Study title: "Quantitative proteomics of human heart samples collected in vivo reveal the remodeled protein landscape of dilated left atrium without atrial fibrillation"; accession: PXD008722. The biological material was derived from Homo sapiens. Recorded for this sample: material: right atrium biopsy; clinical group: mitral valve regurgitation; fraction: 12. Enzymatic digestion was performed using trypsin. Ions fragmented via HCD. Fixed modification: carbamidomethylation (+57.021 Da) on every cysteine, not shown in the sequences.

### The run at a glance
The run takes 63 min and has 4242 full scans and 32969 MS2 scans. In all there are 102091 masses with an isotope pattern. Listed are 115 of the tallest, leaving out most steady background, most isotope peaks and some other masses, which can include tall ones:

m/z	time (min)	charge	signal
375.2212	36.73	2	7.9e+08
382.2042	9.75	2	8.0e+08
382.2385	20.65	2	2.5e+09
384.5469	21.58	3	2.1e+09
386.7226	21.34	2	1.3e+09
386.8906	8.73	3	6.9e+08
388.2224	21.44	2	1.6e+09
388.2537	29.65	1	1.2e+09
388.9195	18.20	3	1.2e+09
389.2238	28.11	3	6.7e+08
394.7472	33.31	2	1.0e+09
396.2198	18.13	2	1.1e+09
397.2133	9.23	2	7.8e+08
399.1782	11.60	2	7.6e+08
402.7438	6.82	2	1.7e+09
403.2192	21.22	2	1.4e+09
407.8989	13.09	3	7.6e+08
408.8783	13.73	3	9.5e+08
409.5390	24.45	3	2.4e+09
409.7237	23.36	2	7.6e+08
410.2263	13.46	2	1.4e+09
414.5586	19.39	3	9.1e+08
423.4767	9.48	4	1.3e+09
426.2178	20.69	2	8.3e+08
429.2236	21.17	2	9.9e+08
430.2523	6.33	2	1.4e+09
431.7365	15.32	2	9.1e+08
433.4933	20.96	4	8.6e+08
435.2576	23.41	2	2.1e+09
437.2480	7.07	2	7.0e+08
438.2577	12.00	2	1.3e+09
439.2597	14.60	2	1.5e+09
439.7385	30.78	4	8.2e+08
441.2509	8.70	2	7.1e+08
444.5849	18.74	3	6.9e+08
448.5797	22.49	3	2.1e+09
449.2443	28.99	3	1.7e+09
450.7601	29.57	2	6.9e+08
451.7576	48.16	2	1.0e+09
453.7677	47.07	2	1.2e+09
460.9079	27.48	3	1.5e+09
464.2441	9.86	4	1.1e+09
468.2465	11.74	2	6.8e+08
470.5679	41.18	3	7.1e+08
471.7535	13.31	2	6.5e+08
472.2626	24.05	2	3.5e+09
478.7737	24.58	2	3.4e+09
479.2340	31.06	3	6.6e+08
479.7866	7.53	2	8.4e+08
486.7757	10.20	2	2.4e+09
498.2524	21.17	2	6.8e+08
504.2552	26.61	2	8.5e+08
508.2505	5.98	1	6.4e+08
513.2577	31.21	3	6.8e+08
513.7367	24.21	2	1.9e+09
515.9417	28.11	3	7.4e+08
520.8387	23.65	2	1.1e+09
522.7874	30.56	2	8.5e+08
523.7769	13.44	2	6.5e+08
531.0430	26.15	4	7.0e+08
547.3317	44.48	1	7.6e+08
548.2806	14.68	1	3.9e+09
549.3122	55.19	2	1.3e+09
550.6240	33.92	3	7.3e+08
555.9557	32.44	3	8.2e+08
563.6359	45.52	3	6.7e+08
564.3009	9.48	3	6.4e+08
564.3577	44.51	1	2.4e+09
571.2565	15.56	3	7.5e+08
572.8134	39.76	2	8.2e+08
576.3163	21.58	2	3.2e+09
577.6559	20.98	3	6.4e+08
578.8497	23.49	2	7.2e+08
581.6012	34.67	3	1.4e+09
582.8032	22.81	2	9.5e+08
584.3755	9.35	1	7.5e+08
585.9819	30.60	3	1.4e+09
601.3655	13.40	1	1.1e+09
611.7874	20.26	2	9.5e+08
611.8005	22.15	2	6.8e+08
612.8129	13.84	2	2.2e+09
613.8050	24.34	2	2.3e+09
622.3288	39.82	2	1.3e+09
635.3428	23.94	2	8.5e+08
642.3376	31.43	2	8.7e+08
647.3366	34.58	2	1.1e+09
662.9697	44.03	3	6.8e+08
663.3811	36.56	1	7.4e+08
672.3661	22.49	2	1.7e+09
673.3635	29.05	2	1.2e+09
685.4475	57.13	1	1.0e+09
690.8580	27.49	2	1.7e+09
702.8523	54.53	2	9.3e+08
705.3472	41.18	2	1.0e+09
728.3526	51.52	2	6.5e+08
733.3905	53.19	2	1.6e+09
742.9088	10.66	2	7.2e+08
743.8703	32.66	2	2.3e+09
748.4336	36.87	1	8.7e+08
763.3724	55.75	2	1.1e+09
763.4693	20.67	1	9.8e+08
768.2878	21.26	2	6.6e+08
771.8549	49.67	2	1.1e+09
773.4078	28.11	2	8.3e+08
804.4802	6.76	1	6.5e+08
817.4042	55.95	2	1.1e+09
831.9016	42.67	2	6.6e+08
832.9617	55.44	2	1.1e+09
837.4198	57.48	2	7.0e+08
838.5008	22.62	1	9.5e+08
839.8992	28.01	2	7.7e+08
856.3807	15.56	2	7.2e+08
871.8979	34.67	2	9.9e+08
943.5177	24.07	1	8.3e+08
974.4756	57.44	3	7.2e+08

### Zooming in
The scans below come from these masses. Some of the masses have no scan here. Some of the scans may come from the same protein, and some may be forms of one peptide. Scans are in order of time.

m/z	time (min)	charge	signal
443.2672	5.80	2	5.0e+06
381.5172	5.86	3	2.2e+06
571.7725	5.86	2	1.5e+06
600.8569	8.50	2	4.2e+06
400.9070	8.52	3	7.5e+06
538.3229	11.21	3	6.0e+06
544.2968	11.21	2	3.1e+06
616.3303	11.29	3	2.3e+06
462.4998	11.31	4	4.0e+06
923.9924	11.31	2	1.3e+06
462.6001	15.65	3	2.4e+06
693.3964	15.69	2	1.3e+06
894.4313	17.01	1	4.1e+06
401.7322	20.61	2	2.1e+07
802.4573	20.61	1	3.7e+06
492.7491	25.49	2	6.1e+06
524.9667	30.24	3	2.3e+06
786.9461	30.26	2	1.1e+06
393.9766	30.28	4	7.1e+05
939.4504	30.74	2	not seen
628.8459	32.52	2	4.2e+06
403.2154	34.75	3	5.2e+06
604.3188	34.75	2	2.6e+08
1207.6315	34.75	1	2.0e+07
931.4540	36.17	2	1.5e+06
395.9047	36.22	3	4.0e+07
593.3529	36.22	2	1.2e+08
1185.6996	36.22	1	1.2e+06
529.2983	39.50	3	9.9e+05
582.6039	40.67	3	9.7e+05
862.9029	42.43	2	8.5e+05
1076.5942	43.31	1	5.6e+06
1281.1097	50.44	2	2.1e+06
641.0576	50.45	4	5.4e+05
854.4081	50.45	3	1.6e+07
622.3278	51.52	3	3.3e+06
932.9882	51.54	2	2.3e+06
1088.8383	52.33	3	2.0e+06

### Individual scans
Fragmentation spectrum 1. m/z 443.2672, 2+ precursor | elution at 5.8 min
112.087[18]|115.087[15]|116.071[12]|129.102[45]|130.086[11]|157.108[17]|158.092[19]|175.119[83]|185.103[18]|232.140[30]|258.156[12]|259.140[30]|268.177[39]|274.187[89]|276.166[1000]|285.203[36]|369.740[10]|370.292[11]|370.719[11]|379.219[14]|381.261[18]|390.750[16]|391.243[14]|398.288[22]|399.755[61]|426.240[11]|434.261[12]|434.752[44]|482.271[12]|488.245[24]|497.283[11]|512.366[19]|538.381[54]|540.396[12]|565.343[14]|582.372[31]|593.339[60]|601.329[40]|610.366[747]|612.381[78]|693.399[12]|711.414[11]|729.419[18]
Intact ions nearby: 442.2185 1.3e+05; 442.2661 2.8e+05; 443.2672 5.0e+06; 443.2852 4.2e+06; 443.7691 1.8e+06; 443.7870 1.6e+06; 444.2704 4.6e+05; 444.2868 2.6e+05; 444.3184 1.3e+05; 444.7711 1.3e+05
Proposed sequence: KRIPDTR [almost certain, 99%]
Protein: Septin-9 (SEPTIN9, Q9UHD8) (or a close relative)
Annotation:
y1	175.119
y2	276.166
y4	488.245
y5	601.329
y6^2	379.219
b2	285.203
b3	398.288
b5	610.366
b6	711.414
y1-H2O	157.108
y1-NH3	158.092
y2-H2O	258.156
y2-NH3	259.140
b2-NH3	268.177
b3-NH3	381.261
b5-NH3	593.339
b6-H2O	693.399
a3	370.292
a5	582.372
precursor-H2O^2	434.261
precursor-NH3^2	434.752
int(RIPD)	482.271
imm. R-NH3	112.087

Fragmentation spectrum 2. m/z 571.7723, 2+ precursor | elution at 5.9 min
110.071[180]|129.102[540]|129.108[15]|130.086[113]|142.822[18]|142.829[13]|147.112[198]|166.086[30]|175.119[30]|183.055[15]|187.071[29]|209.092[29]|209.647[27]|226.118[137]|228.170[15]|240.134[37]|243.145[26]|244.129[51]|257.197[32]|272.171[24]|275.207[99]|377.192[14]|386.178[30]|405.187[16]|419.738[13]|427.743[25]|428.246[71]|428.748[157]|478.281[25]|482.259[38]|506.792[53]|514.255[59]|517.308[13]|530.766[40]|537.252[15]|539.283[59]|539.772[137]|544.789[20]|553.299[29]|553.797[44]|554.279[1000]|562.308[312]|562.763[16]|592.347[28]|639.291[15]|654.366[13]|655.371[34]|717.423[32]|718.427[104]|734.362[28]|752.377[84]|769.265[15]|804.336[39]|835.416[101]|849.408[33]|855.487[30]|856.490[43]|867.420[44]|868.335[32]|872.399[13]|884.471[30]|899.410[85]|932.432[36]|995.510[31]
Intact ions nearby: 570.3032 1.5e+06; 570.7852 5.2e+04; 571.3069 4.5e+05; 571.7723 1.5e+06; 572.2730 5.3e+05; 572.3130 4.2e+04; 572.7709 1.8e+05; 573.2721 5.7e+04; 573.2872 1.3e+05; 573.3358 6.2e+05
Proposed sequence: DKM(+15.99)CSMVKK [almost certain, 99%]
Protein: Small ribosomal subunit protein eS1 (RPS3A, P61247)
Annotation:
y1	147.112
y2	275.207
y5	592.347
y6	752.377
y7	899.410
y8^2	514.255
b2	244.129
b6	769.265
b7	868.335
y1-H2O	129.102
y1-NH3	130.086
y2-H2O	257.197
y6-H2O	734.362
y7-CH4SO	835.416
y8-CH4SO^2	482.259
b2-H2O	226.118
b7-CH4SO	804.336
b8-CH4SO	932.432
precursor-CH4SO^2	539.772
precursor-H2O^2	562.763

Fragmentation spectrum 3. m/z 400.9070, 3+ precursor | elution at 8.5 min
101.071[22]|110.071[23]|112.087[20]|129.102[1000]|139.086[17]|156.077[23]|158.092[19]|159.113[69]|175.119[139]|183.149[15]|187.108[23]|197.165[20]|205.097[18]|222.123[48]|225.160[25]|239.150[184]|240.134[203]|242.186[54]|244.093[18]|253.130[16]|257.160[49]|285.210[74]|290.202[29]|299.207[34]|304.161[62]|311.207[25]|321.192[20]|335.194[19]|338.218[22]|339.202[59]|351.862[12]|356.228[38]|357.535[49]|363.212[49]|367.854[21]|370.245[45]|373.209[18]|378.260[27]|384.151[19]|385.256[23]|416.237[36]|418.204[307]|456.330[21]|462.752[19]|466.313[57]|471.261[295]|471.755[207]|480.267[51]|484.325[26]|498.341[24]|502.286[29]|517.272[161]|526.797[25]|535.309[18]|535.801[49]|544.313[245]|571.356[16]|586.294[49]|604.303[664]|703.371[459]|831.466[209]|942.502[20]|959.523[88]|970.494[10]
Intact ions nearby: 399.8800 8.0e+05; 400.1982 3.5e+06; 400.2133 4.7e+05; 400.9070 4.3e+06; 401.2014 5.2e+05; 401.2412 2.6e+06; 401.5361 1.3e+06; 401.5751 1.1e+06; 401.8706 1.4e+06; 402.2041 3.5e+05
Proposed sequence: LKQKVSVNER [almost certain, 99%]
Protein: Haptoglobin (HP, P00738)
Annotation:
y1	175.119
y2	304.161
y3	418.204
y4	517.272
y5	604.303
y6	703.371
y7	831.466
y7^2	416.237
y8	959.523
y8^2	480.267
y9^2	544.313
y9^3	363.212
b2	242.186
b3	370.245
b4	498.341
b5^2	299.207
y1-NH3	158.092
y5-H2O	586.294
y8-NH3	942.502
y8-H2O^2	471.261
y8-NH3^2	471.755
y9-H2O^2	535.309
y9-NH3^2	535.801
b2-NH3	225.160
b5-H2O^2	290.202
int(VS-CO)	159.113
int(VS)	187.108
int(NE)	244.093
int(KQ)	257.160
int(QKV)	356.228
int(KQK)	385.256
int(KQKV)	484.325
imm. Q	101.071
imm. R-NH3	112.087

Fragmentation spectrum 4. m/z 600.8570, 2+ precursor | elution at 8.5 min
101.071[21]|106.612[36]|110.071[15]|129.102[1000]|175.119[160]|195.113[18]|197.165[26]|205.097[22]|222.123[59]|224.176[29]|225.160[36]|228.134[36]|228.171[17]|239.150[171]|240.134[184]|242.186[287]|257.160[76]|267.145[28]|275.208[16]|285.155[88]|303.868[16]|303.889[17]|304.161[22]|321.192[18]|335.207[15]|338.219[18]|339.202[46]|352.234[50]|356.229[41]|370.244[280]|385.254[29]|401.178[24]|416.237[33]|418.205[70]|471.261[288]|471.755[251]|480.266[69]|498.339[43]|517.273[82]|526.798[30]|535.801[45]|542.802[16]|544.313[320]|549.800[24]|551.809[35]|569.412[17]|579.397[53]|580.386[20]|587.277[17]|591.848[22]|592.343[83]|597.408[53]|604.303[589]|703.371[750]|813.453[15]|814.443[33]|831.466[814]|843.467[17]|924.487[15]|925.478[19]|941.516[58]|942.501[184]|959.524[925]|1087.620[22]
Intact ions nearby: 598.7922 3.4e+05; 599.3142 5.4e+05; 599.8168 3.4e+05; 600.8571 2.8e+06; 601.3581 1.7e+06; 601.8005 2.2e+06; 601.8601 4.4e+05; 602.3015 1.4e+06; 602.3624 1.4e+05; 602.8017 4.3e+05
Same neutral mass as scan 3, in a different charge state and at about the same time. Recurring here: scan 3's y4, y5, y6, y7, y7^2, y8, y8^2 and y9^2.
Proposed sequence: LKQKVSVNER [almost certain, 99%]
Protein: Haptoglobin (HP, P00738)
Annotation:
y1	175.119
y2	304.161
y3	418.205
y4	517.273
y5	604.303
y6	703.371
y7	831.466
y7^2	416.237
y8	959.524
y8^2	480.266
y9	1087.620
y9^2	544.313
b2	242.186
b3	370.244
b4	498.339
b5	597.408
y3-NH3	401.178
y5-NH3	587.277
y7-H2O	813.453
y7-NH3	814.443
y8-H2O	941.516
y8-NH3	942.501
y8-H2O^2	471.261
y8-NH3^2	471.755
y9-NH3^2	535.801
b2-H2O	224.176
b2-NH3	225.160
b3-H2O	352.234
b5-H2O	579.397
b5-NH3	580.386
a5	569.412
precursor-H2O^2	591.848
precursor-NH3^2	592.343
int(KV)	228.171
int(KQ)	257.160
int(QKV)	356.229
int(KQK)	385.254
imm. Q	101.071

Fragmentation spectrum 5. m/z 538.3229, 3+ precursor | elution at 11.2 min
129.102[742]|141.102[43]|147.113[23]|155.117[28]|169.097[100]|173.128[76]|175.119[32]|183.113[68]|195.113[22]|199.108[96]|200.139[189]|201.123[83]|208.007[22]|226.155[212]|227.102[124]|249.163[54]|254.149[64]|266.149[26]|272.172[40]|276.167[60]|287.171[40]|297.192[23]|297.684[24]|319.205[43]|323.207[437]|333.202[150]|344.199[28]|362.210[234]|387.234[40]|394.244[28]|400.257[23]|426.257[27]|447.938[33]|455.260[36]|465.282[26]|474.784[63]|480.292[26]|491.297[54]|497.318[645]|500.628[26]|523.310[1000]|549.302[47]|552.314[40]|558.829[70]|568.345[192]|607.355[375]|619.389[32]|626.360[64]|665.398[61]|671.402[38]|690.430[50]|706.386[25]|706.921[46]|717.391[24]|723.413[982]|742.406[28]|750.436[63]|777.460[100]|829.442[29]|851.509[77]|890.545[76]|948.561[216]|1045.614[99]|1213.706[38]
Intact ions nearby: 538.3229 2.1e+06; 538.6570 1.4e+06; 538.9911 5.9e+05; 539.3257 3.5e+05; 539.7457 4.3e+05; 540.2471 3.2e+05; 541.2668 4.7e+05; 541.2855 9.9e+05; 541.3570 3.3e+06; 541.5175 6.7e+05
Proposed sequence: LSAKPAPPKPEPKPR [about even, 60%]; LSAKPAPPKPEPRPK [about even, 40%]
Protein: High mobility group nucleosome-binding domain-containing protein 3 (HMGN3, Q15651), if the peptide is right
Annotation (first sequence):
y1	175.119
y2	272.172
y4	497.318
y4^2	249.163
y5	626.360
y6	723.413
y6^2	362.210
y7	851.509
y7^2	426.257
y8	948.561
y8^2	474.784
y9	1045.614
y9^2	523.310
y12^3	447.938
y13^2	706.921
y14^2	750.436
y14^3	500.628
b2	201.123
b4	400.257
b6	568.345
b7	665.398
b7^2	333.202
b9	890.545
b11^2	558.829
b12^2	607.355
b13^2	671.402
y4-NH3	480.292
y6-NH3	706.386
b2-H2O	183.113
b3-H2O	254.149
a2	173.128
int(PA-CO)	141.102
int(PA)	169.097
int(PP)	195.113
int(PE-CO)	199.108
int(AK)	200.139
int(KP)	226.155
int(PE)	227.102
int(PAP)	266.149
int(SAK)	287.171
int(AKP)	297.192
int(PPK)	323.207
int(KPAP)	394.244
int(PAPPK)	491.297
int(PPKPE)	549.302

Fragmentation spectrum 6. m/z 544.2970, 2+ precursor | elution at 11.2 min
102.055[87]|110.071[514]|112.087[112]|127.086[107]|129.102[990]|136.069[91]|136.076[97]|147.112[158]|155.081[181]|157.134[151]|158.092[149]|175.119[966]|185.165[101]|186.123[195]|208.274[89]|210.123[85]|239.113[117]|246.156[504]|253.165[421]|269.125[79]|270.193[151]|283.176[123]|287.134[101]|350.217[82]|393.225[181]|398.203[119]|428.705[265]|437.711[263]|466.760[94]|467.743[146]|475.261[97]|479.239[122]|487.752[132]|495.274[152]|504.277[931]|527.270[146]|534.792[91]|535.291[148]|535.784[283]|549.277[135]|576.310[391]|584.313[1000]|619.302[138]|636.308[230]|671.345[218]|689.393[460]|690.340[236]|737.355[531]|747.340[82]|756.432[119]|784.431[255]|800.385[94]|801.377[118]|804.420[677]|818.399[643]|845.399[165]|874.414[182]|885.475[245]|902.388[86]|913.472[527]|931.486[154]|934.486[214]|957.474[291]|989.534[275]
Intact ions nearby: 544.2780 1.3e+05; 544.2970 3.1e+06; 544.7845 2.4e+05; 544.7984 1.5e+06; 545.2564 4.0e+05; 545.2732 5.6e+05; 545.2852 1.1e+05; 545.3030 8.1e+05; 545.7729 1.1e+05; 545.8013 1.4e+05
Proposed sequence: IRQADSLER [almost certain, 99%]
Protein: Rab GTPase-binding effector protein 1 (RABEP1, Q15276)
Annotation:
y1	175.119
y4	504.277
y5	619.302
y6	690.340
y7	818.399
y8^2	487.752
b2	270.193
b5	584.313
b6	671.345
b7	784.431
b8	913.472
y1-NH3	158.092
y2-NH3	287.134
y7-H2O	800.385
y7-NH3	801.377
y8-NH3	957.474
y8-NH3^2	479.239
b2-NH3	253.165
a7	756.432
a8	885.475
precursor-H2O^2	535.291
precursor-NH3^2	535.784
imm. E	102.055
imm. R-NH3	112.087

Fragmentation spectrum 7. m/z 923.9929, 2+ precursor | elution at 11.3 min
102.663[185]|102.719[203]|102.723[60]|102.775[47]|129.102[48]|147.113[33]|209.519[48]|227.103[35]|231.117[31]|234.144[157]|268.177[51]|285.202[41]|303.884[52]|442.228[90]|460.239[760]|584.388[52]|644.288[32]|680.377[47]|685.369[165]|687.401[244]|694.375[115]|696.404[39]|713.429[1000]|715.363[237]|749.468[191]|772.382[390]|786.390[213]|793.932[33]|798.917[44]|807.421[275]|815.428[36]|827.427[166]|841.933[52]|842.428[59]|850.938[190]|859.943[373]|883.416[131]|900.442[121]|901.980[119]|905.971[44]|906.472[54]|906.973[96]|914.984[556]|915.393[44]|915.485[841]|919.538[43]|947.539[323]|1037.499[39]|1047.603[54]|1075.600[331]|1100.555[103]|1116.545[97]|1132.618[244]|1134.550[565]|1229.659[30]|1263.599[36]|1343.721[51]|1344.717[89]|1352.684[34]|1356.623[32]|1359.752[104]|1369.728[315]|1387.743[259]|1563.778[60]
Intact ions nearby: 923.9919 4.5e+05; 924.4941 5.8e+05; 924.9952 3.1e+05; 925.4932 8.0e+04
Proposed sequence: KRVSLEPHQGPGTPESK [almost certain, 99%]
Protein: Nuclear mitotic apparatus protein 1 (NUMA1, Q14980)
Annotation:
y1	147.113
y2	234.144
y4	460.239
y7	715.363
y8	772.382
y9	900.442
y10	1037.499
y11	1134.550
y12	1263.599
y16^2	859.943
b2	285.202
b5	584.388
b6	713.429
b8	947.539
b9	1075.600
b10	1132.618
b13	1387.743
b13^2	694.375
b15^2	807.421
b16^2	850.938
y1-H2O	129.102
y4-H2O	442.228
y9-NH3	883.416
y11-H2O	1116.545
b2-NH3	268.177
b6-NH3	696.404
b13-H2O	1369.728
b13-H2O^2	685.369
b16-H2O^2	841.933
b16-NH3^2	842.428
a9	1047.603
a13	1359.752
precursor-H2O^2	914.984
precursor-NH3^2	915.485
int(EP)	227.103

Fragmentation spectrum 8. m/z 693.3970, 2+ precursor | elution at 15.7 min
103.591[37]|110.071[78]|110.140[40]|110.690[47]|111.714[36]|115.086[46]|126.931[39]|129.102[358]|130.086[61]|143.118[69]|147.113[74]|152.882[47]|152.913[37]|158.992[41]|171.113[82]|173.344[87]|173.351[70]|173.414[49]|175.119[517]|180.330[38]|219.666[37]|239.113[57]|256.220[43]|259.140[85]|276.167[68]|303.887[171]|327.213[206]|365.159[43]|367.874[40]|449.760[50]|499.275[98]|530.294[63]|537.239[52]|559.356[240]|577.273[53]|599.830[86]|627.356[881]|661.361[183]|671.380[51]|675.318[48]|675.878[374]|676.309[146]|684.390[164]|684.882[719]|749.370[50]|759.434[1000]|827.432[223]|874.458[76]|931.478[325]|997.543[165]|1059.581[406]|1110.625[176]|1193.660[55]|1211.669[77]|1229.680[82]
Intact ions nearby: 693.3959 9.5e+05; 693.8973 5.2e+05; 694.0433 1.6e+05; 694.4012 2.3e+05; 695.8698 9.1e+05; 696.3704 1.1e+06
Proposed sequence: GLRKGDAEVAITR [almost certain, 99%]
Protein: ABC-type organic anion transporter ABCA8 (ABCA8, O94911)
Annotation:
y1	175.119
y2	276.167
y5	559.356
y7	759.434
y8	874.458
y9	931.478
y10	1059.581
y10^2	530.294
b2	171.113
b3	327.213
b6	627.356
b8	827.432
b10	997.543
b10^2	499.275
b11	1110.625
b12	1211.669
y2-NH3	259.140
y6-NH3	671.380
y11-NH3^2	599.830
b12-H2O	1193.660
a2	143.118
precursor-H2O^2	684.390
precursor-NH3^2	684.882

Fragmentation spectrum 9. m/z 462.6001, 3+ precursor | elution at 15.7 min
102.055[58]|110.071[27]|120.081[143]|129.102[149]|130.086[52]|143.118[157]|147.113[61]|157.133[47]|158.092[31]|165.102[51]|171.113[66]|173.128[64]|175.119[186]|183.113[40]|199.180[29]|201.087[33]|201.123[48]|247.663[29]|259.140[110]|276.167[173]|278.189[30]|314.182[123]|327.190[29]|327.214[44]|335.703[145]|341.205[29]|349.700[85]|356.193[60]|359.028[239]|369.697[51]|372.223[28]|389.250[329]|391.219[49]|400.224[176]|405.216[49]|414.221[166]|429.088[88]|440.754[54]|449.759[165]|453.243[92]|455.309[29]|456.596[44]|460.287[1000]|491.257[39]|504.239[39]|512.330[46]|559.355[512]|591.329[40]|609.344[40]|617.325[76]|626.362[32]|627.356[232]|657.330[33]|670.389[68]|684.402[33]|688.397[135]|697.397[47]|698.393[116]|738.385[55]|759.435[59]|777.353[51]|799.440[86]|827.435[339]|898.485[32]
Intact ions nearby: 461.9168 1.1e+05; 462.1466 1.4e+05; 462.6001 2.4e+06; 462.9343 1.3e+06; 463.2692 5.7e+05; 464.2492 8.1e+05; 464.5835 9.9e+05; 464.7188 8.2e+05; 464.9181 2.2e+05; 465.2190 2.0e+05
The same neutral mass as scan 8, in a different charge state and at about the same time. The peaks in common include that scan's b2, b3, b6, b8, y1, y2, y5 and y7.
Proposed sequence: GLRKGDAEVAITR [almost certain, 99%]
Protein: ABC-type organic anion transporter ABCA8 (ABCA8, O94911)
Annotation:
y1	175.119
y2	276.167
y3	389.250
y4	460.287
y5	559.355
y6	688.397
y7	759.435
b2	171.113
b3	327.214
b4	455.309
b5	512.330
b6	627.356
b6^2	314.182
b7	698.393
b7^2	349.700
b8	827.435
b8^2	414.221
y1-NH3	158.092
y2-NH3	259.140
y3-NH3	372.223
y6-H2O	670.389
b5-H2O^2	247.663
b6-H2O	609.344
b8-H2O^2	405.216
a2	143.118
a8	799.440
precursor-H2O^3	456.596
int(AE)	201.087
imm. E	102.055

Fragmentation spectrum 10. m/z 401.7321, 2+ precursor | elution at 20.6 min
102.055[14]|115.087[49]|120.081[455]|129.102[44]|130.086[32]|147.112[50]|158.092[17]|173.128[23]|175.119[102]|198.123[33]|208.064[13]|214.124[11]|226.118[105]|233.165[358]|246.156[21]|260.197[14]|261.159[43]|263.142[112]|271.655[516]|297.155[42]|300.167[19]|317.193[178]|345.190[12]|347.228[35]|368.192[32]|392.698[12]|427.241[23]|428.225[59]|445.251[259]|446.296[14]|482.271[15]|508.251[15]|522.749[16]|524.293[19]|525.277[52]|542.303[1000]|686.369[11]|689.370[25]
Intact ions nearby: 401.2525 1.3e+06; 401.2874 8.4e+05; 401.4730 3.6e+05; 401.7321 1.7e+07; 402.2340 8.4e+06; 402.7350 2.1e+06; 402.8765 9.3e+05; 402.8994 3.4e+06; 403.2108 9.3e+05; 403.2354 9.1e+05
Proposed sequence: LFPQAAR [almost certain, 99%]
Protein: ABC-type organic anion transporter ABCA8 (ABCA8, O94911)
Annotation:
y1	175.119
y2	246.156
y3	317.193
y4	445.251
y5	542.303
y5^2	271.655
y6	689.370
y6^2	345.190
b2	261.159
y1-NH3	158.092
y3-NH3	300.167
y4-H2O	427.241
y4-NH3	428.225
y5-NH3	525.277
y5-NH3^2	263.142
a2	233.165
int(PQ-CO)	198.123
int(PQ)	226.118
int(PQA)	297.155
int(PQAA)	368.192
imm. F	120.081

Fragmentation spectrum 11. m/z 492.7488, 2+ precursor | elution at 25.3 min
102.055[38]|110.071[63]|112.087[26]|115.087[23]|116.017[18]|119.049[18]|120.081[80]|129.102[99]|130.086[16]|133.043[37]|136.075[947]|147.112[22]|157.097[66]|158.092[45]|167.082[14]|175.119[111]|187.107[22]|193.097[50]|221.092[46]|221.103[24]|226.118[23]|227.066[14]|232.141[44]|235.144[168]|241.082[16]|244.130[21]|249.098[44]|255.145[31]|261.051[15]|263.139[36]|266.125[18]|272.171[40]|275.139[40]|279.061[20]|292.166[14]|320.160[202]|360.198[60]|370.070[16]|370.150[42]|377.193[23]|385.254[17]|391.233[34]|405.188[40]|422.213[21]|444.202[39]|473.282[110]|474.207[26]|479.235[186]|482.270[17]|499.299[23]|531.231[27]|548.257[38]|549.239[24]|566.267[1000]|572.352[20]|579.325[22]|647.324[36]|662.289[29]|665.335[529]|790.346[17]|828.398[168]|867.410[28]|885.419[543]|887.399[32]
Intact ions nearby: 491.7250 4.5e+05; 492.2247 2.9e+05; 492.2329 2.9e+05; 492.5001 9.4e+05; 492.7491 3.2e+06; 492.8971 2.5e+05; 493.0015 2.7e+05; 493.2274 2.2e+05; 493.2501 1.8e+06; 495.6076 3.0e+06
Proposed sequence: VGYVSGW(+3.99)GR [highly likely, 90%]
Protein: Haptoglobin (HP, P00738)
Annotation:
y1	175.119
y2	232.141
y3	422.213
y4	479.235
y5	566.267
y6	665.335
y7	828.398
y8	885.419
b2	157.097
b3	320.160
y1-NH3	158.092
y3-NH3	405.188
y5-H2O	548.257
y5-NH3	549.239
y6-H2O	647.324
y8-H2O	867.410
a2	129.102
a3	292.166
int(VS)	187.107
int(GY-CO)	193.097
int(GY)	221.092
int(VSG-H2O)	226.118
int(YV-CO)	235.144
int(VSG)	244.130
int(YV)	263.139
imm. R-NH3	112.087
imm. Y	136.075

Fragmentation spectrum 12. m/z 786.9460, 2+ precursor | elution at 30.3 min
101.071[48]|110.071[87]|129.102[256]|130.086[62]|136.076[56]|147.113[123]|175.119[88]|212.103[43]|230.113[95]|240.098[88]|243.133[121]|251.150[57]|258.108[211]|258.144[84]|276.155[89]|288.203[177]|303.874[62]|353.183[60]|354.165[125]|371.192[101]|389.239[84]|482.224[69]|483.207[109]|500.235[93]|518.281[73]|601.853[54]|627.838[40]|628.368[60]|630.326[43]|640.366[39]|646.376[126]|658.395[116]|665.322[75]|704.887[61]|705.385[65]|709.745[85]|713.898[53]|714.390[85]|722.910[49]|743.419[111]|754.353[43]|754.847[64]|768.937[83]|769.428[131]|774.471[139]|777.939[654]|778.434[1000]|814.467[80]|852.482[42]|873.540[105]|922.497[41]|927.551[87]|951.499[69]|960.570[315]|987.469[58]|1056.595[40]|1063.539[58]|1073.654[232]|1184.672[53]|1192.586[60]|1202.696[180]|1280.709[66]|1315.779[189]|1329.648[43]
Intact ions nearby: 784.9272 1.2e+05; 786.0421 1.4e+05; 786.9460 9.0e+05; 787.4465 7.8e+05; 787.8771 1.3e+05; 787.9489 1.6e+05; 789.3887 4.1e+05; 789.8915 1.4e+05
Proposed sequence: QELELSVKKELEK [almost certain, 99%]
Protein: UTP--glucose-1-phosphate uridylyltransferase (UGP2, Q16851)
Annotation:
y1	147.113
y2	276.155
y3	389.239
y4	518.281
y5	646.376
y6	774.471
y7	873.540
y8	960.570
y9	1073.654
y10	1202.696
y10^2	601.853
y11	1315.779
y11^2	658.395
y12^2	722.910
b2	258.108
b3	371.192
b4	500.235
b12^2	713.898
y1-H2O	129.102
y1-NH3	130.086
y2-H2O	258.144
y5-H2O	628.368
b2-H2O	240.098
b3-H2O	353.183
b3-NH3	354.165
b4-H2O	482.224
b4-NH3	483.207
b11-NH3	1280.709
b11-H2O^2	640.366
b12-H2O^2	704.887
b12-NH3^2	705.385
a1	101.071
a2	230.113
precursor-H2O^2	777.939
precursor-NH3^2	778.434
int(EL)	243.133

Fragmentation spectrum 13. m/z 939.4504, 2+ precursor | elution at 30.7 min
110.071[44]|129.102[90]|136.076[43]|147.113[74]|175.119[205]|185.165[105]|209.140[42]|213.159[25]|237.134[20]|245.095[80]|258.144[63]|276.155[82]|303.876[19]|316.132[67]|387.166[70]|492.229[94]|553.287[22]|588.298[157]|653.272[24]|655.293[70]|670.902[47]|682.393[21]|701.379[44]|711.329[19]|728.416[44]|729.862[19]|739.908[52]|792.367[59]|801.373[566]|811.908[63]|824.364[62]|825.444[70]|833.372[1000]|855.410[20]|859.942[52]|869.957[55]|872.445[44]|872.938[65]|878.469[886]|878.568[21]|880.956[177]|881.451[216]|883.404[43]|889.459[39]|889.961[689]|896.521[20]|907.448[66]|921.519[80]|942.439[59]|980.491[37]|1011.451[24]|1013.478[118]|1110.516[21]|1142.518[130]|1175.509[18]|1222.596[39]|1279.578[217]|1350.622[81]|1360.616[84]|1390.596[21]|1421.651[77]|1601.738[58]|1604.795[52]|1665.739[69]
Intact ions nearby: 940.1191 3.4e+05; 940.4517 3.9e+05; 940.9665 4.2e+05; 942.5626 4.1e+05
Proposed sequence: LVPM(+15.99)AAHEASSLYSEEK [almost certain, 99%]
Protein: Tyrosine-protein phosphatase non-receptor type 23 (PTPN23, Q9H3S7)
Annotation:
y1	147.113
y2	276.155
y4	492.229
y5	655.293
y7	855.410
y8	942.439
y9	1013.478
y10	1142.518
y11	1279.578
y12	1350.622
y13	1421.651
y13^2	711.329
y15	1665.739
y15^2	833.372
b2	213.159
b11	1110.516
y1-H2O	129.102
y2-H2O	258.144
y15-CH4SO	1601.738
y15-CH4SO^2	801.373
y15-H2O^2	824.364
a2	185.165
precursor-CH4SO^2	907.448
int(PM(+15.99)A)	316.132
int(PM(+15.99)AA)	387.166
int(PM(+15.99)AAHE)	653.272
imm. H	110.071
imm. Y	136.076

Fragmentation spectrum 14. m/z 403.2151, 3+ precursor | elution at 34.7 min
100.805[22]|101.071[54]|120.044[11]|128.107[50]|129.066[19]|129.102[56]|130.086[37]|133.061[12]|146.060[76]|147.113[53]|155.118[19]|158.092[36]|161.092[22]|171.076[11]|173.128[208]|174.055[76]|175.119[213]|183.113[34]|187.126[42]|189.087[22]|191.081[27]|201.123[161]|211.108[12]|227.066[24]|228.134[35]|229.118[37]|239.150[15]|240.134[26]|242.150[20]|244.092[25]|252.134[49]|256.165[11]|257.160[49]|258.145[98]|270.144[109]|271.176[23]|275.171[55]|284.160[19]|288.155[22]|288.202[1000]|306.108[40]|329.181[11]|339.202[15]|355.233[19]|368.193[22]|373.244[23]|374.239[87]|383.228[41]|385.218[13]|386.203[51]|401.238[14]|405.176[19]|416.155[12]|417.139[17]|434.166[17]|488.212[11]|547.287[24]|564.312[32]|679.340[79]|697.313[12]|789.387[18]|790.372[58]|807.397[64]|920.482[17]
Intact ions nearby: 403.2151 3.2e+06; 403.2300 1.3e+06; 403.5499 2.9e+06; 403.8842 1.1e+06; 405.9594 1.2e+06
Proposed sequence: VTSIQDW(+3.99)VQK [highly likely, 90%]
Protein: Haptoglobin (HP, P00738)
Annotation:
y1	147.113
y2	275.171
y3	374.239
y4	564.312
y5	679.340
y6	807.397
y7	920.482
b2	201.123
b3	288.155
b4	401.238
y1-H2O	129.102
y1-NH3	130.086
y2-H2O	257.160
y2-NH3	258.145
y4-NH3	547.287
y6-H2O	789.387
y6-NH3	790.372
b2-H2O	183.113
b3-H2O	270.144
b4-H2O	383.228
a2	173.128
a4	373.244
int(SIQ)	329.181
int(DW(+3.99)V)	405.176
int(QDW(+3.99))	434.166
imm. Q	101.071

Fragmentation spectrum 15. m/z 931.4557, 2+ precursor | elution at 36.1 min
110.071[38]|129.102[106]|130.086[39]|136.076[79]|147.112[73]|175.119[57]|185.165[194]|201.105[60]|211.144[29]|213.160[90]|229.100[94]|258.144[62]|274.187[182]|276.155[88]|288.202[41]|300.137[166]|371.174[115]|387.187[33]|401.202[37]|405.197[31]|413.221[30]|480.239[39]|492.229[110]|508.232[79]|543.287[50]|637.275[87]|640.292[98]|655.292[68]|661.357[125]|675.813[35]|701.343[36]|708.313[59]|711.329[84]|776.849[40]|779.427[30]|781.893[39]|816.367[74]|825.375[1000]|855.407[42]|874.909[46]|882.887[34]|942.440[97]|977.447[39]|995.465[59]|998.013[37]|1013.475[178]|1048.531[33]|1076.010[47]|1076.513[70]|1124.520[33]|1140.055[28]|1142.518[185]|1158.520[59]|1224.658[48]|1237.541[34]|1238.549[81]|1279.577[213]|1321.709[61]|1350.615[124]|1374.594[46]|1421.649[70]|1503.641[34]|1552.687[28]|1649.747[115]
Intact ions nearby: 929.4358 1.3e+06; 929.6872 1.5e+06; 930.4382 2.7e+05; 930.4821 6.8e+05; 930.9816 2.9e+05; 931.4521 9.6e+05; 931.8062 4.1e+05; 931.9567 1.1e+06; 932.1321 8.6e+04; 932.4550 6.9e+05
Compared with scan 13, the neutral mass is about 15.99 Da lighter. Shared peaks include scan 13's y7, y8, y9, y10, y11, y12, y13 and y13^2. Shifted by that mass, divided by the ion's charge: scan 13's y15 to 1649.747, y15^2 to 825.375.
Proposed sequence: LVPMAAHEASSLYSEEK [almost certain, 99%]
Protein: Tyrosine-protein phosphatase non-receptor type 23 (PTPN23, Q9H3S7)
Annotation:
y1	147.112
y2	276.155
y3	405.197
y4	492.229
y5	655.292
y7	855.407
y8	942.440
y9	1013.475
y10	1142.518
y11	1279.577
y11^2	640.292
y12	1350.615
y12^2	675.813
y13	1421.649
y13^2	711.329
y14	1552.687
y14^2	776.849
y15	1649.747
y15^2	825.375
y16^2	874.909
b2	213.160
y1-H2O	129.102
y1-NH3	130.086
y2-H2O	258.144
y3-H2O	387.187
y9-H2O	995.465
y15-H2O^2	816.367
b11-H2O	1076.513
a2	185.165
int(PM-CO)	201.105
int(PM)	229.100
int(PMA)	300.137
int(PMAA)	371.174
int(PMAAH)	508.232
int(PMAAHE)	637.275
imm. H	110.071
imm. Y	136.076
Another precursor seems to contribute: ALDTLKGDEEAGAEAPPKEEVVPGDVR, 3+, precursor 931.47. Ions: y1 175.119, y2 274.187, b4 401.202, y5 543.287, y11 1224.658, y12 1321.709

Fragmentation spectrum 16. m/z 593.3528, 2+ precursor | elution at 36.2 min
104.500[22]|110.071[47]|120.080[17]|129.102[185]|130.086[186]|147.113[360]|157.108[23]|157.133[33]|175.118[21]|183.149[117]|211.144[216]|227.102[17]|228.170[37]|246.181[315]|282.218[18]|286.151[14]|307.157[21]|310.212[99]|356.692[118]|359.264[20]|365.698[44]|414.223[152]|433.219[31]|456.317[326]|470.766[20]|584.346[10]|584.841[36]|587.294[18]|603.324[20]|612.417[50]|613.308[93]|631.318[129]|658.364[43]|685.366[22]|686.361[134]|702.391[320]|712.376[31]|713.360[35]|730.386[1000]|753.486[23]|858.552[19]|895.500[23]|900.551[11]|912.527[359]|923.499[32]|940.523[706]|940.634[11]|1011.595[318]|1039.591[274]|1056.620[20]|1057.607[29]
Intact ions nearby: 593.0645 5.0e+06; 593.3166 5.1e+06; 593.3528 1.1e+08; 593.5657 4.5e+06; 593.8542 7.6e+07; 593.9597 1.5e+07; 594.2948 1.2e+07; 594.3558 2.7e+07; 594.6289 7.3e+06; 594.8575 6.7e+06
Proposed sequence: REFPTVPLVK [almost certain, 99%]
Protein: UTP--glucose-1-phosphate uridylyltransferase (UGP2, Q16851)
Annotation:
y1	147.113
y2	246.181
y3	359.264
y4	456.317
y7	753.486
y8	900.551
b2	286.151
b3	433.219
b5	631.318
b6	730.386
b6^2	365.698
b7^2	414.223
b8	940.523
b8^2	470.766
b9	1039.591
y1-H2O	129.102
y1-NH3	130.086
y2-H2O	228.170
b5-H2O	613.308
b5-H2O^2	307.157
b6-H2O	712.376
b6-NH3	713.360
b6-H2O^2	356.692
b8-NH3	923.499
a5	603.324
a6	702.391
a8	912.527
a9	1011.595
precursor-H2O^2	584.346
precursor-NH3^2	584.841
int(PL-CO)	183.149
int(PL)	211.144
int(VPL)	310.212
imm. F	120.080

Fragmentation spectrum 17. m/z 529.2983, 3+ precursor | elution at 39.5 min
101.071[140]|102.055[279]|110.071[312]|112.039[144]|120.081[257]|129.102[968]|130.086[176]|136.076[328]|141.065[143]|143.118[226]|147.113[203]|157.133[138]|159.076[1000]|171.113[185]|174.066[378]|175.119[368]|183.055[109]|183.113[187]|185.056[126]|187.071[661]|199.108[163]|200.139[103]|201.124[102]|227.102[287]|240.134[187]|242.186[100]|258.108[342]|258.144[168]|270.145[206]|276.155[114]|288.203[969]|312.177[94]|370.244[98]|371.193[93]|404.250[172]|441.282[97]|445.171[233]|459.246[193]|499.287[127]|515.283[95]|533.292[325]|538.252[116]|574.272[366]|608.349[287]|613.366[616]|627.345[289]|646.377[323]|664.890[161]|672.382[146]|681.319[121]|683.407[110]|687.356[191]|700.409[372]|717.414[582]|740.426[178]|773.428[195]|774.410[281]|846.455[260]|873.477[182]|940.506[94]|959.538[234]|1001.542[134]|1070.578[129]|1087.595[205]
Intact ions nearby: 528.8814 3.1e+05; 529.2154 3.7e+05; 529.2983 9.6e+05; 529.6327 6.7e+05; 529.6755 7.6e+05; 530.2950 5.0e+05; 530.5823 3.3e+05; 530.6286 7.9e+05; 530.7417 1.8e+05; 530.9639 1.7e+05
Proposed sequence: DAALKQLEALEKEK [almost certain, 99%]
Protein: Nuclear mitotic apparatus protein 1 (NUMA1, Q14980)
Annotation:
y1	147.113
y2	276.155
y3	404.250
y4	533.292
y5	646.377
y6	717.414
y7	846.455
y8	959.538
y9	1087.595
y10^2	608.349
y11^2	664.890
y12^2	700.409
b2	187.071
b3	258.108
b4	371.193
b5	499.287
b6	627.345
b7	740.426
b9	940.506
y1-H2O	129.102
y1-NH3	130.086
y2-H2O	258.144
y4-H2O	515.283
y9-NH3	1070.578
a2	159.076
int(LK)	242.186
int(LKQ)	370.244
int(ALKQ)	441.282
imm. Q	101.071
imm. E	102.055

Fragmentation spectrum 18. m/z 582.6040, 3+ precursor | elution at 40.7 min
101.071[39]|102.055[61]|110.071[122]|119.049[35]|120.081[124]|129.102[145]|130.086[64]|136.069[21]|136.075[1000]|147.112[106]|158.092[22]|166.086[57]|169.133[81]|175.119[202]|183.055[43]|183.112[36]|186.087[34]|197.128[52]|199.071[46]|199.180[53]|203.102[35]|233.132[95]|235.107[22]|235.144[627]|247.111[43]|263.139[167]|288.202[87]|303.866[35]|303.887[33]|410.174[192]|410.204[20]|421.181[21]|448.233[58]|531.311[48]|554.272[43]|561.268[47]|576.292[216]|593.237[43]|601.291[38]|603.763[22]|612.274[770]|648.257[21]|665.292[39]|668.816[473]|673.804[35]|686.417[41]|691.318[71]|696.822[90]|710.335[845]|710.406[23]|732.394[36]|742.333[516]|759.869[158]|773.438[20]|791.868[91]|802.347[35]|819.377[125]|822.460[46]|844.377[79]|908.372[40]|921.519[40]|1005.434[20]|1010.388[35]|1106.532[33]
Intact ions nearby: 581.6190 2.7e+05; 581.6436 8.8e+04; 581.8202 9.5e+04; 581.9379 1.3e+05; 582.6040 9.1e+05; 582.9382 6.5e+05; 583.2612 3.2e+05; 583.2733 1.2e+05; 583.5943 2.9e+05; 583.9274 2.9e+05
Proposed sequence: YVM(+15.99)LPVADQDQCIR, carrying a sodium ion in place of a proton (+21.982 Da) at an undetermined site [highly likely, 90%]
Protein: Haptoglobin (HP, P00738)
Annotation:
y1	175.119
y2	288.202
y3	448.233
y4	576.292
y5	691.318
y6	819.377
y10^2	612.274
y11^2	668.816
y12^2	742.333
y13^2	791.868
b2	263.139
b3	410.174
y1-NH3	158.092
y6-NH3	802.347
y8-NH3	1010.388
y10-NH3^2	603.763
y12-CH4SO^2	710.335
y13-CH4SO^2	759.869
a2	235.144
precursor-CH4SO^3	561.268
int(PV-CO)	169.133
int(PV)	197.128
int(VM(+15.99))	247.111
int(PVAD(+21.98)QD)	648.257
imm. Q	101.071
imm. Y	136.075

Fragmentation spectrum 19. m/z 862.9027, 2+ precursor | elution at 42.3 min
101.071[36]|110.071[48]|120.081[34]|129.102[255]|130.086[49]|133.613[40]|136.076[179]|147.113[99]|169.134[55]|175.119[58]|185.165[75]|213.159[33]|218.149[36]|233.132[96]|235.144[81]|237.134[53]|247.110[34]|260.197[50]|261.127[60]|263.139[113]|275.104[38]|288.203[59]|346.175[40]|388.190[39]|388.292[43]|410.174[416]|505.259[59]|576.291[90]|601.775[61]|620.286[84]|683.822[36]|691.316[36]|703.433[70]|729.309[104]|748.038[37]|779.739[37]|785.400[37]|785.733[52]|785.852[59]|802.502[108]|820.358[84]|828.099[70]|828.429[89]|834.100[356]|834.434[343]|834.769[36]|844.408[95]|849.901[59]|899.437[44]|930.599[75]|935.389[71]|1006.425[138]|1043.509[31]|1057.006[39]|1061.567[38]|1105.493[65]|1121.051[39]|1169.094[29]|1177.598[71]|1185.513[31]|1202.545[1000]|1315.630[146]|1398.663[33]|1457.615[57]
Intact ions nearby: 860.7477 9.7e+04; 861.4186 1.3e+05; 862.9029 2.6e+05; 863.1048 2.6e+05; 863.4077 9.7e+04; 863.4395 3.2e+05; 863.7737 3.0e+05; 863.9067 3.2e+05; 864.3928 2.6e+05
Against scan 18, the neutral mass is about 21.00 Da lighter. Shared peaks include scan 18's b2, b3, y1, y2, y4 and y5. Shifted by that mass, divided by the ion's charge: that scan's y10^2 to 601.775.
Proposed sequence: YVM(+15.99)LPVADQ(+0.98)DQCIR [almost certain, 99%]
Protein: Haptoglobin (HP, P00738)
Annotation:
y1	175.119
y2	288.203
y4	576.291
y5	691.316
y6	820.358
y7	935.389
y8	1006.425
y9	1105.493
y10	1202.545
y10^2	601.775
y11	1315.630
b2	263.139
b3	410.174
y10-NH3	1185.513
y12-CH4SO	1398.663
b3-CH4SO	346.175
a2	235.144
int(M(+15.99)L-CO)	233.132
int(VM(+15.99))	247.110
int(M(+15.99)L)	261.127
imm. Q	101.071
imm. Y	136.076

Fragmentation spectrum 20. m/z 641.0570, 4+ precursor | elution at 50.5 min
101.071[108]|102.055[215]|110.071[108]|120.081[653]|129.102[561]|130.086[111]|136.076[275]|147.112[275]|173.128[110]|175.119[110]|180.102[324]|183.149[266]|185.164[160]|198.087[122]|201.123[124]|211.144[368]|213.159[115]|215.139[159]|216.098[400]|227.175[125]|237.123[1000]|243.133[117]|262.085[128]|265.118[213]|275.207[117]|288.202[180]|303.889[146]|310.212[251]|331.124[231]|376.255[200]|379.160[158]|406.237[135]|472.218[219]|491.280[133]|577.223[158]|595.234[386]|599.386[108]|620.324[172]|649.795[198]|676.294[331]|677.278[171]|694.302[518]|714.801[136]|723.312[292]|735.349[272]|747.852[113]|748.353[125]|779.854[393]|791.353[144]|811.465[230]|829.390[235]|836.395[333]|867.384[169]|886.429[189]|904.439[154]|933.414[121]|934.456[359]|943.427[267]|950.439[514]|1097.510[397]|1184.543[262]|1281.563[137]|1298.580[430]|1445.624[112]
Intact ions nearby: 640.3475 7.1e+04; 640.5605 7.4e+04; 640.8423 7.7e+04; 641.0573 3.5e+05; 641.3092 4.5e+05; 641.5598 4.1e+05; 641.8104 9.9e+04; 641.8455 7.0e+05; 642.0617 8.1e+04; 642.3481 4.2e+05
Proposed sequence: TYNTDVPLVLM(+15.99)NSFNTDEDTKK [almost certain, 99%]
Protein: UTP--glucose-1-phosphate uridylyltransferase (UGP2, Q16851)
Annotation:
y1	147.112
y2	275.207
y3	376.255
y4	491.280
y5	620.324
y6	735.349
y7	836.395
y8	950.439
y9	1097.510
y10	1184.543
y11	1298.580
y11^2	649.795
y12	1445.624
y12^2	723.312
y13^2	779.854
y14^2	829.390
y16^2	934.456
b2	265.118
b3	379.160
b5	595.234
b6	694.302
b7	791.353
b8	904.439
y1-H2O	129.102
y1-NH3	130.086
y8-NH3	933.414
y11-NH3	1281.563
y12-NH3^2	714.801
y13-CH4SO^2	747.852
b5-H2O	577.223
b6-H2O	676.294
b6-NH3	677.278
b8-H2O	886.429
a2	237.123
int(PL-CO)	183.149
int(LV-CO)	185.164
int(NT-H2O)	198.087
int(PL)	211.144
int(LV)	213.159
int(NT)	216.098
int(M(+15.99)N)	262.085
int(VPL)	310.212
int(NTD)	331.124
imm. E	102.055
imm. F	120.081
imm. Y	136.076
y13-CH4SO^2 13C	748.353

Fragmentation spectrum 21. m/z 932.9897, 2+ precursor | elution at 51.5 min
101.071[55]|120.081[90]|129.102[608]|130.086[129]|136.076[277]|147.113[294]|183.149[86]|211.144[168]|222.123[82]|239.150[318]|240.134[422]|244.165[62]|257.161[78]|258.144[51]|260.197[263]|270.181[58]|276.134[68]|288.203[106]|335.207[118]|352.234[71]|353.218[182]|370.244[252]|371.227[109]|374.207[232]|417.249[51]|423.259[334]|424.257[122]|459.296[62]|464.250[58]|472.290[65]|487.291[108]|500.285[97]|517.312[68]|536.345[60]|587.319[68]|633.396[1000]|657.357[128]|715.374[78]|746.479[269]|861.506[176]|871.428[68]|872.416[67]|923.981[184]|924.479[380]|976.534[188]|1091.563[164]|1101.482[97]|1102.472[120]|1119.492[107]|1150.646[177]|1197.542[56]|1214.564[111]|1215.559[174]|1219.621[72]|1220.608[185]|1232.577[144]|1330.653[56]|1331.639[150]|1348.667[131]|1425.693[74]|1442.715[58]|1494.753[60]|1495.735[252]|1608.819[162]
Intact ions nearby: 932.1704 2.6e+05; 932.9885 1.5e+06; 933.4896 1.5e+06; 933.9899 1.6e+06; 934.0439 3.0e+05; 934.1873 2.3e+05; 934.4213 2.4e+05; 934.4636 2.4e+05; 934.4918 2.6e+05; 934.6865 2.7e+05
Proposed sequence: QKLFQEDN(+0.98)DIPLYLK [almost certain, 99%]
Protein: Cytochrome c oxidase subunit 7A1, mitochondrial (COX7A1, P24310)
Annotation:
y1	147.113
y2	260.197
y3	423.259
y4	536.345
y5	633.396
y6	746.479
y7	861.506
y8	976.534
y9	1091.563
y10	1220.608
y11	1348.667
y12	1495.735
y13	1608.819
b2	257.161
b3	370.244
b4	517.312
b9	1119.492
b10	1232.577
b12	1442.715
y1-H2O	129.102
y1-NH3	130.086
y11-H2O	1330.653
y11-NH3	1331.639
b2-H2O	239.150
b2-NH3	240.134
b3-H2O	352.234
b3-NH3	353.218
b4-NH3	500.285
b7-H2O	871.428
b7-NH3	872.416
b9-H2O	1101.482
b9-NH3	1102.472
b10-H2O	1214.564
b10-NH3	1215.559
b12-NH3	1425.693
a1	101.071
precursor-H2O^2	923.981
precursor-NH3^2	924.479
int(IP-CO)	183.149
int(IP)	211.144
int(FQ)	276.134
int(PLY)	374.207
int(IPLY)	487.291
imm. F	120.081
imm. Y	136.076

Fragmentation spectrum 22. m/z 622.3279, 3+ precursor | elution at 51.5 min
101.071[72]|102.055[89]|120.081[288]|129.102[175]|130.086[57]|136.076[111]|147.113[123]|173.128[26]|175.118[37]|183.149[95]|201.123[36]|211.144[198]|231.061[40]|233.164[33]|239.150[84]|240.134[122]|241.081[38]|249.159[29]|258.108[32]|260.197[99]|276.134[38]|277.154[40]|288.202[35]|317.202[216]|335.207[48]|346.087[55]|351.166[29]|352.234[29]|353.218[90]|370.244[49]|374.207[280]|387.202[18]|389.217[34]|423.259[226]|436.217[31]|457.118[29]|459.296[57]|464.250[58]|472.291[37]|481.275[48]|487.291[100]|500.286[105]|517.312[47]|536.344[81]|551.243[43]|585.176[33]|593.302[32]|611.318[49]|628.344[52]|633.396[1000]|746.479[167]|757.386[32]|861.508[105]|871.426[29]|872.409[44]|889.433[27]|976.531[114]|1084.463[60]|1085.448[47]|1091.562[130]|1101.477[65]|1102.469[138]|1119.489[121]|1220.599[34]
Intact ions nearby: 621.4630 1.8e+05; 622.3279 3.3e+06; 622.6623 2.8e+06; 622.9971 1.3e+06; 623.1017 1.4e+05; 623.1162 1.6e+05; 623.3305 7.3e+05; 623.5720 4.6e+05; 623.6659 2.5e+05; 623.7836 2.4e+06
The same neutral mass as scan 21, in a different charge state and at about the same time. The peaks in common include that scan's y3, y4, y5, y6, y7, y8, y9 and y10.
Proposed sequence: QKLFQEDN(+0.98)DIPLYLK [almost certain, 99%]
Protein: Cytochrome c oxidase subunit 7A1, mitochondrial (COX7A1, P24310)
Annotation:
y1	147.113
y2	260.197
y3	423.259
y4	536.344
y5	633.396
y5^2	317.202
y6	746.479
y7	861.508
y8	976.531
y9	1091.562
y10	1220.599
b3	370.244
b4	517.312
b7	889.433
b9	1119.489
y1-H2O	129.102
y1-NH3	130.086
b2-H2O	239.150
b2-NH3	240.134
b2-H2O^2	120.081
b3-H2O	352.234
b3-NH3	353.218
b4-NH3	500.286
b5-NH3	628.344
b6-NH3	757.386
b7-H2O	871.426
b7-NH3	872.409
b7-H2O^2	436.217
b9-H2O	1101.477
b9-NH3	1102.469
b9-H2O^2	551.243
a1	101.071
int(IP-CO)	183.149
int(IP)	211.144
int(DN(+0.98))	231.061
int(LY-CO)	249.159
int(QE)	258.108
int(FQ)	276.134
int(LY)	277.154
int(DN(+0.98)D)	346.087
int(PLY)	374.207
int(LFQ)	389.217
int(IPLY)	487.291
imm. E	102.055
imm. Y	136.076

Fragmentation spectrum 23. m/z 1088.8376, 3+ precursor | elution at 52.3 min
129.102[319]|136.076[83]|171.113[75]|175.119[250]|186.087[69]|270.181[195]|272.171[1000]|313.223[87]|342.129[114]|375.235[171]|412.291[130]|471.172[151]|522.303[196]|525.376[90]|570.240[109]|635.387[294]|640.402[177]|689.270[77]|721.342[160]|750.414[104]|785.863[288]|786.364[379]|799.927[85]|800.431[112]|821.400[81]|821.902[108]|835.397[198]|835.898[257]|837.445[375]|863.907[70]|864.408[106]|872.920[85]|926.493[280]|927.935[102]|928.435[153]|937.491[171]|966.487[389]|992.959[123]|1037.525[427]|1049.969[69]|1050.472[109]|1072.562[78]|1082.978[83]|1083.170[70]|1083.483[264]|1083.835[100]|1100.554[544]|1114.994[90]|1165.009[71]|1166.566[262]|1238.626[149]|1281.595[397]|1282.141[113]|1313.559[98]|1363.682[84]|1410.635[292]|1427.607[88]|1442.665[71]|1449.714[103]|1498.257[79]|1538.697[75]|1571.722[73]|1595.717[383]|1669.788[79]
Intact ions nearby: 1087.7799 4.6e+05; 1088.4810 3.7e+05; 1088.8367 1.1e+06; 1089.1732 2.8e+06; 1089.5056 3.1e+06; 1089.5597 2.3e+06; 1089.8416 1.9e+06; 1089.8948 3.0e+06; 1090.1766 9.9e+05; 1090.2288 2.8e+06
Proposed sequence: KALVLDCHYPEDEVGQEDEAESDIFSIR [almost certain, 99%]
Protein: Complement component 1 Q subcomponent-binding protein, mitochondrial (C1QBP, Q07021)
Annotation:
y1	175.119
y3	375.235
y4	522.303
y5	635.387
y6	750.414
y7	837.445
y8	966.487
y9	1037.525
y10	1166.566
y11	1281.595
y12	1410.635
y13	1538.697
y14	1595.717
y19^2	1082.978
b3	313.223
b4	412.291
b5	525.376
b6	640.402
b7	800.431
b8	937.491
b9	1100.554
b12^2	721.342
b13^2	785.863
b14	1669.788
b14^2	835.397
b15^2	863.907
b16^2	927.935
b18^2	1049.969
a9	1072.562
precursor-NH3^3	1083.170
int(GQ)	186.087
int(PED)	342.129
int(PEDE)	471.172
int(PEDEV)	570.240
imm. Y	136.076
b13^2 13C	786.364
b14^2 13C	835.898
b15^2 13C	864.408
b16^2 13C	928.435
b18^2 13C	1050.472

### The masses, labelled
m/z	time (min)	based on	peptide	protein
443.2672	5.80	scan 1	KRIPDTR	SEPTIN9 (or a close relative)
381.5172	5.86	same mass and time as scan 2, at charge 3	DKM(+15.99)CSMVKK	RPS3A
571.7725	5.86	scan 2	DKM(+15.99)CSMVKK	RPS3A
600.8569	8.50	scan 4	LKQKVSVNER	HP
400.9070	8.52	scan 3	LKQKVSVNER	HP
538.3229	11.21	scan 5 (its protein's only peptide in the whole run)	LSAKPAPPKPEPKPR (uncertain)	HMGN3, if the peptide is right (rests on one peptide)
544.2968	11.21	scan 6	IRQADSLER	RABEP1
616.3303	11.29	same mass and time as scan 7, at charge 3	KRVSLEPHQGPGTPESK	NUMA1
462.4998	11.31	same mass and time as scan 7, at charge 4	KRVSLEPHQGPGTPESK	NUMA1
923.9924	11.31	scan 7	KRVSLEPHQGPGTPESK	NUMA1
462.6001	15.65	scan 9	GLRKGDAEVAITR	ABCA8
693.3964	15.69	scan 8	GLRKGDAEVAITR	ABCA8
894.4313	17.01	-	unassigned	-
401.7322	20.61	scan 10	LFPQAAR	ABCA8
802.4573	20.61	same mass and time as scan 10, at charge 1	LFPQAAR	ABCA8
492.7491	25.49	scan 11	VGYVSGW(+3.99)GR	HP
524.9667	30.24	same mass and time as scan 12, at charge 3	QELELSVKKELEK	UGP2
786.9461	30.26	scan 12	QELELSVKKELEK	UGP2
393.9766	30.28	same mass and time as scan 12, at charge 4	QELELSVKKELEK	UGP2
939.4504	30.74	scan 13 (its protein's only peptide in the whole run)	LVPM(+15.99)AAHEASSLYSEEK	PTPN23 (rests on one peptide)
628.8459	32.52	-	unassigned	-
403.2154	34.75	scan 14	VTSIQDW(+3.99)VQK	HP
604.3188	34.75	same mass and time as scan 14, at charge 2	VTSIQDW(+3.99)VQK	HP
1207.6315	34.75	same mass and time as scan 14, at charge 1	VTSIQDW(+3.99)VQK	HP
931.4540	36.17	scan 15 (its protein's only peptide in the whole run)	LVPMAAHEASSLYSEEK	PTPN23 (rests on one peptide)
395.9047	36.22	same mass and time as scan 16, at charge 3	REFPTVPLVK	UGP2
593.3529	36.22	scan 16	REFPTVPLVK	UGP2
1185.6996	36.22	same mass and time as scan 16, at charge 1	REFPTVPLVK	UGP2
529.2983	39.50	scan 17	DAALKQLEALEKEK	NUMA1
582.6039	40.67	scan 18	YVM(+15.99)LPVADQDQCIR, carrying a sodium ion in place of a proton (+21.982 Da) at an undetermined site	HP
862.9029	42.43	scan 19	YVM(+15.99)LPVADQ(+0.98)DQCIR	HP
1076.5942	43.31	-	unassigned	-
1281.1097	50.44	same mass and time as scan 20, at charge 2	TYNTDVPLVLM(+15.99)NSFNTDEDTKK	UGP2
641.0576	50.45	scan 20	TYNTDVPLVLM(+15.99)NSFNTDEDTKK	UGP2
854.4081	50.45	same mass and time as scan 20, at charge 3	TYNTDVPLVLM(+15.99)NSFNTDEDTKK	UGP2
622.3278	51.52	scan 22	QKLFQEDN(+0.98)DIPLYLK	COX7A1
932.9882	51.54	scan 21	QKLFQEDN(+0.98)DIPLYLK	COX7A1
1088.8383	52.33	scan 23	KALVLDCHYPEDEVGQEDEAESDIFSIR	C1QBP

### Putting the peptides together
- Scans 3, 4, 11, 14, 18 and 19: 4 peptides of Haptoglobin (HP, P00738). These scans cover residues 252-261, 278-286, 298-311 and 392-401 of its 406 residues.
- Scans 7 and 17: 2 peptides of Nuclear mitotic apparatus protein 1 (NUMA1, Q14980). These scans cover residues 600-613 and 1988-2004 of its 2115 residues.
- Scans 8, 9 and 10: 2 peptides of ABC-type organic anion transporter ABCA8 (ABCA8, O94911). These scans cover residues 1388-1400 and 1535-1541 of its 1621 residues.
- Scans 12, 16 and 20: 3 peptides of UTP--glucose-1-phosphate uridylyltransferase (UGP2, Q16851). These scans cover residues 26-38, 152-173 and 422-431 of its 508 residues.